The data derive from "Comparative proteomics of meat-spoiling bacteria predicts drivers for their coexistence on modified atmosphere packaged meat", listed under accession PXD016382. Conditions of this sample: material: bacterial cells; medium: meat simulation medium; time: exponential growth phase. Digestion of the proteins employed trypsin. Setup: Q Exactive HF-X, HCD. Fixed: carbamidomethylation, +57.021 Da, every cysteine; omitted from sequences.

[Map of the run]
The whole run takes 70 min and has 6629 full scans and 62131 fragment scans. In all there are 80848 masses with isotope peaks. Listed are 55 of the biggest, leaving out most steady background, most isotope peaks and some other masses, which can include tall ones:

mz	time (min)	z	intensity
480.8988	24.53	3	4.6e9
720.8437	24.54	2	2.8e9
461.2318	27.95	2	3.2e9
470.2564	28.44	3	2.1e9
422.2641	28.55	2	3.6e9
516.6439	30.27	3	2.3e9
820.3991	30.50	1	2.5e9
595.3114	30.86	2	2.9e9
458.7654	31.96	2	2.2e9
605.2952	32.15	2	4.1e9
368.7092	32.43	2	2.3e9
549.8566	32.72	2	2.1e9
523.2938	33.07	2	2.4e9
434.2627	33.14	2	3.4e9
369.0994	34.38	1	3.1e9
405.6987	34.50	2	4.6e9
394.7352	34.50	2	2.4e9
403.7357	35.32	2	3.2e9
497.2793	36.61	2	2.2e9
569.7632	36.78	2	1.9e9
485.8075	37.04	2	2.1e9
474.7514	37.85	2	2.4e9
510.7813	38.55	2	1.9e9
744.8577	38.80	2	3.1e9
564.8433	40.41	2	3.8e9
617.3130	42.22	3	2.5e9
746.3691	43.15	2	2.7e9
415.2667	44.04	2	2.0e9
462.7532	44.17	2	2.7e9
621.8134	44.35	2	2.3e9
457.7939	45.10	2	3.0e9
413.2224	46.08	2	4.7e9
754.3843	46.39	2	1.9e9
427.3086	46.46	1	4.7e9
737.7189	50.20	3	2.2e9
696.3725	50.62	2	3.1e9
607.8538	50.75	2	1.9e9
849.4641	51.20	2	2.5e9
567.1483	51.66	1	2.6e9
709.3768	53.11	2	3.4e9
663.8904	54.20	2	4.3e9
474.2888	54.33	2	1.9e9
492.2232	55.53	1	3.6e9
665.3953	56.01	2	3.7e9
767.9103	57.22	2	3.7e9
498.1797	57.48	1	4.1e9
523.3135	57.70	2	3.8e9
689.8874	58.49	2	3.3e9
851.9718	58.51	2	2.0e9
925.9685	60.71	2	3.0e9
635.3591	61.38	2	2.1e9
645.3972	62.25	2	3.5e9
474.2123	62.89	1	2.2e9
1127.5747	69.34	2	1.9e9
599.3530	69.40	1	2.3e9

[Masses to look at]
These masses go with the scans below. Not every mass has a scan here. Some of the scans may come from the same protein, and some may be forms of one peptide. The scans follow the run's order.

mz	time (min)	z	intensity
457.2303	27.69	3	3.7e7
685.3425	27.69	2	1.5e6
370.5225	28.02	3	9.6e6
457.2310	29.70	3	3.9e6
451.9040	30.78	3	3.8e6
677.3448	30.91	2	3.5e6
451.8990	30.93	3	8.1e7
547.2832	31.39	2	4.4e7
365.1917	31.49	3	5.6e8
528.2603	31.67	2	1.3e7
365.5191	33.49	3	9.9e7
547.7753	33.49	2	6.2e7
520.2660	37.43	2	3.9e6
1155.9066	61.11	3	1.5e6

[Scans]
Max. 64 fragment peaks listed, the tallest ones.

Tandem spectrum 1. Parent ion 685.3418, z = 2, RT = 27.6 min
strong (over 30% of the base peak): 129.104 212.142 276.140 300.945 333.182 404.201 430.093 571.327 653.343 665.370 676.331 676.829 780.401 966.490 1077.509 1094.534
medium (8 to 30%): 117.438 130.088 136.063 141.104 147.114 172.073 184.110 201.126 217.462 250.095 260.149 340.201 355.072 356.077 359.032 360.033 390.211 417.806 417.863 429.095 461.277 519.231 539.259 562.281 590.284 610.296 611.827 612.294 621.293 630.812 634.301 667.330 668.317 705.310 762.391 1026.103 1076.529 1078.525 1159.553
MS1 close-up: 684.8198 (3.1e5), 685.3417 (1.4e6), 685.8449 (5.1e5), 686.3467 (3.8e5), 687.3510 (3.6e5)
Matched peaks:
129.104  y1-H2O
130.088  y1-NH3
147.114  y1
212.142  b2-CH4SO
276.140  b2
333.182  y3
340.201  b3-CH4SO
404.201  b3
461.277  y4
539.259  y9-NH3++
590.284  b4
611.827  y10++
612.294  b10++
653.343  precursor-CH4SO++
665.370  y6
676.331  precursor-H2O++
676.829  precursor-NH3++
705.310  b5
762.391  y7-H2O
780.401  y7
966.490  y8
1076.529  y9-H2O
1077.509  y9-NH3
1094.534  y9
Sequence: M[+15.9949]KQWN[+0.9840]GFKGEK
Est. probability: 0.99
From: Formate acetyltransferase (pflB, A0AAW9KBM5)

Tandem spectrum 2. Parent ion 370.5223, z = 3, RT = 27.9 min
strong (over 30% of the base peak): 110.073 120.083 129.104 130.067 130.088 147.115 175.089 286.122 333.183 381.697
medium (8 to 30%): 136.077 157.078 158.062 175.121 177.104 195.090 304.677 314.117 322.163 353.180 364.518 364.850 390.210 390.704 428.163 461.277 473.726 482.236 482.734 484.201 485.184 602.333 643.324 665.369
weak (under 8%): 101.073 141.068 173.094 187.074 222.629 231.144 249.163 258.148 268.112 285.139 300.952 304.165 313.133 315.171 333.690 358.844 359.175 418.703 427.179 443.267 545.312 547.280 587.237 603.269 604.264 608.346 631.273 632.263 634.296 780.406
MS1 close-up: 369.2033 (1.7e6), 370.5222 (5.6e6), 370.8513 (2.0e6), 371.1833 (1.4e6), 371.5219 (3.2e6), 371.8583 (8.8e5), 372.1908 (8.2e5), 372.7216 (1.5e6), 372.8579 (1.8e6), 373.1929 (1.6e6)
Against scan 1, this peptide measures about 260.12 Da lighter. Recurring here: that scan's y1, y3, y4 and y6.
Matched peaks:
101.073  a1
120.083  imm(F)
129.104  y1-H2O
130.088  y1-NH3
147.115  y1
187.074  internal-GE
222.629  y4-NH3++
231.144  y4++
258.148  y2-H2O
304.677  y5++
313.133  b2-H2O
314.117  b2-NH3
315.171  y3-H2O
333.183  y3
364.518  precursor-H2O+++
364.850  precursor-NH3+++
381.697  y7-NH3++
390.210  y7++
427.179  b3-H2O
428.163  b3-NH3
443.267  y4-H2O
461.277  y4
482.734  y8-NH3++
484.201  b4-H2O
485.184  b4-NH3
608.346  y5
631.273  b5-H2O
665.369  y6
Sequence: QW[+15.9949]NGFKGEK
Est. probability: 0.75
From: Formate acetyltransferase (pflB, A0AAW9KBM5), if the peptide is right

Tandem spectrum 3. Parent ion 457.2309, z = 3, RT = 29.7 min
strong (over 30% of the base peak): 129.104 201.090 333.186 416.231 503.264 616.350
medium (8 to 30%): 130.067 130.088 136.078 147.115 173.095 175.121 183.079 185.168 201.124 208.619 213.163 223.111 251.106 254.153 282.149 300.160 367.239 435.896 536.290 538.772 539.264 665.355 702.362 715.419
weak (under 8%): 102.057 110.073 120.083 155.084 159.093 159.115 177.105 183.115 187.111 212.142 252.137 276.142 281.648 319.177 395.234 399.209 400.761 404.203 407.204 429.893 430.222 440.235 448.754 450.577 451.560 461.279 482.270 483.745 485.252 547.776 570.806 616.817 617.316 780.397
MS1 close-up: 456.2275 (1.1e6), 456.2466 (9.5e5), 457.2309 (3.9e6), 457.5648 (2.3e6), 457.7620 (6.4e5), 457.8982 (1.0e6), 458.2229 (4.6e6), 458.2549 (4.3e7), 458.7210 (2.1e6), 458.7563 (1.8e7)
The same neutral mass as scan 1, at another charge, but 2 min later. The peaks in common include scan 1's b2, b3, y1, y4 and y7.
Matched peaks:
102.057  imm(E)
120.083  imm(F)
129.104  y1-H2O
130.067  y2-NH3++
130.088  y1-NH3
147.115  y1
159.093  imm(W)
212.142  b2-CH4SO
276.142  b2
333.186  y6++
404.203  b3
435.896  precursor-CH4SO+++
451.560  precursor-NH3+++
461.279  y4
483.745  y8++
538.772  y9-H2O++
539.264  y9-NH3++
547.776  y9++
780.397  y7
Sequence: M[+15.9949]KQWN[+0.9840]GFKGEK
Est. probability: 0.95
From: Formate acetyltransferase (pflB, A0AAW9KBM5)

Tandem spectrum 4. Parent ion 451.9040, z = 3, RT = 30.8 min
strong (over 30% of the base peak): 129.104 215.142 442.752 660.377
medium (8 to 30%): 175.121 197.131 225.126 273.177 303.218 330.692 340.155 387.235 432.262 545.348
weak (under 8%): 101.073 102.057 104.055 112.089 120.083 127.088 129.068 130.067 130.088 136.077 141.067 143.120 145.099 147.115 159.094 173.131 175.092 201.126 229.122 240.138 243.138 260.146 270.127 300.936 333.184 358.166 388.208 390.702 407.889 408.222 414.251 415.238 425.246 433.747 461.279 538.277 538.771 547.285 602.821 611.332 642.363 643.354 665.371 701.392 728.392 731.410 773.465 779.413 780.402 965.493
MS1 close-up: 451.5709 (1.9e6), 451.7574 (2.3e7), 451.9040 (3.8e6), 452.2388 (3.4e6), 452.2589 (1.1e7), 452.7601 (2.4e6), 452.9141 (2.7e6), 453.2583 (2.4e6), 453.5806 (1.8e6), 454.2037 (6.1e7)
Matched peaks:
101.073  imm(Q)
102.057  imm(E)
104.055  imm(M)
120.083  imm(F)
129.104  y1-H2O
130.067  y2-NH3++
130.088  y1-NH3
147.115  y1
159.094  imm(W)
260.146  b2
333.184  y6++
388.208  b3
407.889  y10+++
408.222  y10+++ iso1
461.279  y4
538.277  y9-H2O++
538.771  y9-NH3++
547.285  y9++
602.821  y10-NH3++
611.332  y10++
665.371  y6
779.413  y7
965.493  y8
Sequence: MKQWNGFKGEK picked at isotope +1
Est. probability: 0.90
From: Formate acetyltransferase (pflB, A0AAW9KBM5)

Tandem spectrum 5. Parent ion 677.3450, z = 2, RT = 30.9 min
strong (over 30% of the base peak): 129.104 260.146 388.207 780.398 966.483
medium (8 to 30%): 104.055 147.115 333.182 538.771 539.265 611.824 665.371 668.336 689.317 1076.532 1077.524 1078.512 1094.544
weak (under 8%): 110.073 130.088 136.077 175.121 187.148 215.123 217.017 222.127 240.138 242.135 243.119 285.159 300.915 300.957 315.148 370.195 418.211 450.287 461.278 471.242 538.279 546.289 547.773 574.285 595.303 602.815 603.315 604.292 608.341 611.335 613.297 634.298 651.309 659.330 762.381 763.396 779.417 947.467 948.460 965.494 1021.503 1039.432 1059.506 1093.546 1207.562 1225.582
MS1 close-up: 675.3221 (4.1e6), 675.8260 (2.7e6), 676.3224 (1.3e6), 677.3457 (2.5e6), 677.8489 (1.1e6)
Against scan 1, the neutral mass is about 15.99 Da lighter. Shared peaks include scan 1's y1, y3, y4, y6, y7, y8, y9 and y10++. Moved by the same mass, divided by the ion's charge: scan 1's b2 to 260.146, b3 to 388.207, b4 to 574.285, b5 to 689.317, b10++ to 604.292.
Matched peaks:
104.055  imm(M)
129.104  y1-H2O
130.088  y1-NH3
147.115  y1
242.135  b2-H2O
243.119  b2-NH3
260.146  b2
315.148  internal-QW
333.182  y3
370.195  b3-H2O
388.207  b3
461.278  y4
538.771  y9-H2O++
539.265  y9-NH3++
546.289  a4
547.773  y9++
574.285  b4
602.815  y10-H2O++
603.315  y10-NH3++
604.292  b10++
608.341  y5
611.824  y10++
665.371  y6
668.336  precursor-H2O++
689.317  b5
762.381  y7-H2O
780.398  y7
948.460  y8-H2O
966.483  y8
1021.503  b8
1076.532  y9-H2O
1077.524  y9-NH3
1078.512  b9
1094.544  y9
1207.562  b10
Sequence: MKQWN[+0.9840]GFKGEK
Est. probability: 0.99
From: Formate acetyltransferase (pflB, A0AAW9KBM5)

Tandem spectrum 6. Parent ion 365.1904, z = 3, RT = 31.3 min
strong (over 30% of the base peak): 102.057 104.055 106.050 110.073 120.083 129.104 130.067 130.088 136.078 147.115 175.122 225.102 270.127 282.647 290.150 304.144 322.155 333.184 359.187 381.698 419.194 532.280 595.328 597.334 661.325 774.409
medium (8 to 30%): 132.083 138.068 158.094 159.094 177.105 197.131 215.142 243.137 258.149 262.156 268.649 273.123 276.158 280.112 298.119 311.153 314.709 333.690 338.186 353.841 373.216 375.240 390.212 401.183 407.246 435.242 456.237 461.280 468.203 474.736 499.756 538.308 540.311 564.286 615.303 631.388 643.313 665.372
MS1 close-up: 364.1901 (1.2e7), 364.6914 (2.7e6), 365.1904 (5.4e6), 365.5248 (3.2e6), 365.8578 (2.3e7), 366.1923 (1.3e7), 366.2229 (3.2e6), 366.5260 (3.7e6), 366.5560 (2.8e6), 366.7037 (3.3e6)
Compared with scan 5, this peptide measures about 260.13 Da lighter. The peaks in common include scan 5's y1, y4 and y6.
Matched peaks:
102.057  imm(E)
120.083  imm(F)
129.104  y1-H2O
130.067  y2-NH3++
130.088  y1-NH3
147.115  y1
159.094  imm(W)
258.149  y2-H2O
276.158  y2
298.119  b2-NH3
333.184  y6++
359.187  precursor-H2O+++
381.698  y7-NH3++
390.212  y7++
461.280  y4
468.203  b4-H2O
474.736  y8-NH3++
665.372  y6
Sequence: QWNGFKGEK
Est. probability: 0.99
From: Formate acetyltransferase (pflB, A0AAW9KBM5)

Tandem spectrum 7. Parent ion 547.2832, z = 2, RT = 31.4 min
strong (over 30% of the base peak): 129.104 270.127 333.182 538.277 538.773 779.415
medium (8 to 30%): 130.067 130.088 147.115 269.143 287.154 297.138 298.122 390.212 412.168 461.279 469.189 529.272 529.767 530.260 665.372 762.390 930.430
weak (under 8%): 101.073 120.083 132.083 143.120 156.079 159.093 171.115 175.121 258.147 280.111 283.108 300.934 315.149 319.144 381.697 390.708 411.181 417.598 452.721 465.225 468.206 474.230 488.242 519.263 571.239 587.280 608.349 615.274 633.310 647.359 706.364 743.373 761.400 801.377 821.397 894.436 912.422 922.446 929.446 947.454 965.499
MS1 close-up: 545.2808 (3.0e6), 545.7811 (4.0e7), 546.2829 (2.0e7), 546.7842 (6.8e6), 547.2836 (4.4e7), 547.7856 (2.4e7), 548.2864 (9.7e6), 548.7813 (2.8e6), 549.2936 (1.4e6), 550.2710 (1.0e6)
Same neutral mass as scan 6, at another charge and at about the same time. Shared peaks include scan 6's y1, y4, y6 and y7++.
Matched peaks:
101.073  a1
120.083  imm(F)
129.104  y1-H2O
130.088  y1-NH3
147.115  y1
159.093  imm(W)
258.147  y2-H2O
287.154  a2
297.138  b2-H2O
298.122  b2-NH3
315.149  b2
319.144  internal-NGF
333.182  y3
381.697  y7-NH3++
390.212  y7++
411.181  b3-H2O
412.168  b3-NH3
461.279  y4
465.225  b8-H2O++
468.206  b4-H2O
469.189  b4-NH3
474.230  b8++
538.277  precursor-H2O++
538.773  precursor-NH3++
608.349  y5
615.274  b5-H2O
647.359  y6-H2O
665.372  y6
743.373  b6-H2O
761.400  y7-H2O
762.390  y7-NH3
779.415  y7
801.377  b7-NH3
929.446  b8-H2O
930.430  b8-NH3
947.454  b8
965.499  y8
Sequence: QWNGFKGEK
Est. probability: 0.99
From: Formate acetyltransferase (pflB, A0AAW9KBM5)

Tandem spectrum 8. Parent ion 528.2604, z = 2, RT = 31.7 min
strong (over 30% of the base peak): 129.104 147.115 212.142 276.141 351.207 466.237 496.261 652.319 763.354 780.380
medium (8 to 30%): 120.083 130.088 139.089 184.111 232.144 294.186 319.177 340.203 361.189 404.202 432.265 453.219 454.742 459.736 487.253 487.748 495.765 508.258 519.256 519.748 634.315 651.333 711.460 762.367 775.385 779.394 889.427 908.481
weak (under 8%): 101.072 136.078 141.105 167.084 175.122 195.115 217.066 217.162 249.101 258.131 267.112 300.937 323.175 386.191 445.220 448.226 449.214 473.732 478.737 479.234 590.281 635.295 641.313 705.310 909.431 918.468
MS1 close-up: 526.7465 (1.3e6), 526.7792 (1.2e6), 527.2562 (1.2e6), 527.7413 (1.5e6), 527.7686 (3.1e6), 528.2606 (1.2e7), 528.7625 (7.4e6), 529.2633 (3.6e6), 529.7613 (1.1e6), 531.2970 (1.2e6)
Compared with scan 1, this peptide measures about 314.16 Da lighter. The peaks in common include scan 1's b2, b3, b4, b5 and y1. Shifted by that mass, divided by the ion's charge: scan 1's y6 to 351.207 (y3 here), y7 to 466.237 (y4 here), y8 to 652.319 (y5 here), y9 to 780.380 (y6 here), y10++ to 454.742 (y7++ here).
Matched peaks:
101.072  imm(Q)
120.083  imm(F)
129.104  y1-H2O
130.088  y1-NH3
147.115  y1
212.142  b2-CH4SO
258.131  b2-H2O
276.141  b2
294.186  y2
340.203  b3-CH4SO
351.207  y3
386.191  b3-H2O
404.202  b3
448.226  y4-H2O
449.214  y4-NH3
454.742  y7++
466.237  y4
496.261  precursor-CH4SO++
519.256  precursor-H2O++
519.748  precursor-NH3++
590.281  b4
635.295  y5-NH3
641.313  b5-CH4SO
652.319  y5
705.310  b5
763.354  y6-NH3
780.380  y6
908.481  y7
Sequence: M[+15.9949]KQWN[+0.9840]GFK
Est. probability: 0.99
From: Formate acetyltransferase (pflB, A0AAW9KBM5)

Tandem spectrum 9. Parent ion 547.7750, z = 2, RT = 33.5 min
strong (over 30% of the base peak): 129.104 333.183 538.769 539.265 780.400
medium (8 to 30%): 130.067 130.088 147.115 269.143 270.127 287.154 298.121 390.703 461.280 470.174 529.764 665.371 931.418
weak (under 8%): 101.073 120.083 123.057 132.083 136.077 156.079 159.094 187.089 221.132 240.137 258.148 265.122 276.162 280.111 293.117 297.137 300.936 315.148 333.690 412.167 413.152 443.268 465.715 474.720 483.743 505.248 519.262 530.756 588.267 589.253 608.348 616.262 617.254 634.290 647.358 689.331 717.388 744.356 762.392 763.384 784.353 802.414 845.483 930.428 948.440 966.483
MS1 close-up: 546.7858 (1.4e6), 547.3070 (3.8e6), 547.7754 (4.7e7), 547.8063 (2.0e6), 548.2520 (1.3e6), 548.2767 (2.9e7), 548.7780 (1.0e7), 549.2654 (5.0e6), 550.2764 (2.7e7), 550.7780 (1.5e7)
Against scan 7, this peptide measures about 0.98 Da heavier. Shared peaks include that scan's b2, y1, y3, y4, y5 and y6. Moved by the same mass, divided by the ion's charge: scan 7's b8 to 948.440, b8++ to 474.720, y7 to 780.400, y7++ to 390.703, y8 to 966.483.
Matched peaks:
101.073  a1
120.083  imm(F)
129.104  y1-H2O
130.088  y1-NH3
147.115  y1
159.094  imm(W)
258.148  y2-H2O
276.162  y2
287.154  a2
297.137  b2-H2O
298.121  b2-NH3
315.148  b2
333.183  y3
390.703  y7++
412.167  b3-H2O
413.152  b3-NH3
443.268  y4-H2O
461.280  y4
465.715  b8-H2O++
470.174  b4-NH3
474.720  b8++
483.743  y8++
538.769  precursor-H2O++
539.265  precursor-NH3++
608.348  y5
616.262  b5-H2O
647.358  y6-H2O
665.371  y6
744.356  b6-H2O
762.392  y7-H2O
780.400  y7
930.428  b8-H2O
948.440  b8
966.483  y8
Sequence: QWN[+0.9840]GFKGEK
Est. probability: 0.99
From: Formate acetyltransferase (pflB, A0AAW9KBM5)

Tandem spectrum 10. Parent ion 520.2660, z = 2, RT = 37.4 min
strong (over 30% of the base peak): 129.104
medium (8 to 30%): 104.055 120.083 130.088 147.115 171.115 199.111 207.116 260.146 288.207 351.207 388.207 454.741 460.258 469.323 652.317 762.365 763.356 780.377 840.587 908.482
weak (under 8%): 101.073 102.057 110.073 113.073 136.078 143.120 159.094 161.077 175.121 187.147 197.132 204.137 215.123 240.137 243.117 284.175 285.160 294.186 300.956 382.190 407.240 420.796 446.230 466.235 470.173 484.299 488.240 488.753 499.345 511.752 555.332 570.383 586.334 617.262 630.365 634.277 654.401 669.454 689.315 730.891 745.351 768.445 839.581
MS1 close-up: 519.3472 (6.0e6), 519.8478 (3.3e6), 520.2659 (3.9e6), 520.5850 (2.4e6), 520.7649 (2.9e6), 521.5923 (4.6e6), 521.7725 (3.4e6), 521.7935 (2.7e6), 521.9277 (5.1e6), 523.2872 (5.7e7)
Compared with scan 8, this peptide measures about 15.99 Da lighter. The peaks in common include scan 8's y1, y2, y3, y4, y5, y6, y7 and y7++. Shifted by that mass: scan 8's b2 to 260.146, b3 to 388.207, b5 to 689.315.
Matched peaks:
101.073  imm(Q)
104.055  imm(M)
120.083  imm(F)
129.104  y1-H2O
130.088  y1-NH3
147.115  y1
159.094  imm(W)
243.117  b2-NH3
260.146  b2
294.186  y2
351.207  y3
388.207  b3
446.230  y7-NH3++
454.741  y7++
466.235  y4
511.752  precursor-NH3++
652.317  y5
689.315  b5
763.356  y6-NH3
780.377  y6
908.482  y7
Sequence: MKQWN[+0.9840]GFK
Est. probability: 0.99
From: Formate acetyltransferase (pflB, A0AAW9KBM5)

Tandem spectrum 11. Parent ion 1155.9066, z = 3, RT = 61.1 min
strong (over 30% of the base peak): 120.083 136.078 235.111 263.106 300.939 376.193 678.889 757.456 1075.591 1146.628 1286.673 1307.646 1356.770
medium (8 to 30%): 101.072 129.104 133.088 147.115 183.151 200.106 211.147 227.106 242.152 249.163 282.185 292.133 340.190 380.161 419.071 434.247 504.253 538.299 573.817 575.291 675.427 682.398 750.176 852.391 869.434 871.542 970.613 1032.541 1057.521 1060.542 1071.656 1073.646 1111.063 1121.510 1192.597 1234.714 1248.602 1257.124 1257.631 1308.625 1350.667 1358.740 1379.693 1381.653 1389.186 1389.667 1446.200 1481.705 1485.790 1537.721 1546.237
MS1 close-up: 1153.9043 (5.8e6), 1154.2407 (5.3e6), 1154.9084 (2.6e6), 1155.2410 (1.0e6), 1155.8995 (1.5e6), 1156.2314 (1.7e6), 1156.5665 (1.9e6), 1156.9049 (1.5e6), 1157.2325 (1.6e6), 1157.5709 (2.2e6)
Matched peaks:
101.072  imm(Q)
120.083  imm(F)
129.104  y1-H2O
136.078  imm(Y)
147.115  y1
183.151  internal-PI-CO
200.106  internal-QA
211.147  internal-PI
227.106  internal-EP
235.111  a2
242.152  internal-IQ
263.106  b2
282.185  internal-PIA
340.190  internal-LEP
376.193  b3
434.247  y3
504.253  b4
538.299  y9++
573.817  y10++
575.291  b5
675.427  y5
678.889  y12++
852.391  b7
1060.542  y19++
1075.591  y9
1111.063  y20++
1146.628  y10
1192.597  y21++
1248.602  y22-NH3++
1257.124  y22++
1257.631  y22++ iso1
1307.646  y23++
1356.770  y12
1389.186  y24++
1446.200  y25++
1481.705  y26++
Sequence: DFIQANYTEYTGDDSFLEPIAPSTDKLWTK
Est. probability: 0.90
From: Formate acetyltransferase (pflB, A0AAW9KBM5)

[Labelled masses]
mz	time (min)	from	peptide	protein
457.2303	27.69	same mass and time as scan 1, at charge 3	M[+15.9949]KQWN[+0.9840]GFKGEK	pflB
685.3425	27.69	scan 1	M[+15.9949]KQWN[+0.9840]GFKGEK	pflB
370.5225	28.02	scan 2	QW[+15.9949]NGFKGEK (uncertain)	pflB, if the peptide is right
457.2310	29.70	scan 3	M[+15.9949]KQWN[+0.9840]GFKGEK	pflB
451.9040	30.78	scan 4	MKQWNGFKGEK picked at isotope +1	pflB
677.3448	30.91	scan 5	MKQWN[+0.9840]GFKGEK	pflB
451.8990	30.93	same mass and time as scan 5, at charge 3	MKQWN[+0.9840]GFKGEK	pflB
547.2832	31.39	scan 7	QWNGFKGEK	pflB
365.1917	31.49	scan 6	QWNGFKGEK	pflB
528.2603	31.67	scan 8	M[+15.9949]KQWN[+0.9840]GFK	pflB
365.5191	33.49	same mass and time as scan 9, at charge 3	QWN[+0.9840]GFKGEK	pflB
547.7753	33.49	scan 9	QWN[+0.9840]GFKGEK	pflB
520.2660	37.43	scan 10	MKQWN[+0.9840]GFK	pflB
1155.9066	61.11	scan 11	DFIQANYTEYTGDDSFLEPIAPSTDKLWTK	pflB

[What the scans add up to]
- Scans 1, 3, 4, 5, 6, 7, 8, 9, 10 and 11: 4 peptides of Formate acetyltransferase (pflB, A0AAW9KBM5). These scans cover residues 1-11 and 20-49 of its 748 residues. Scan 2 may belong here too.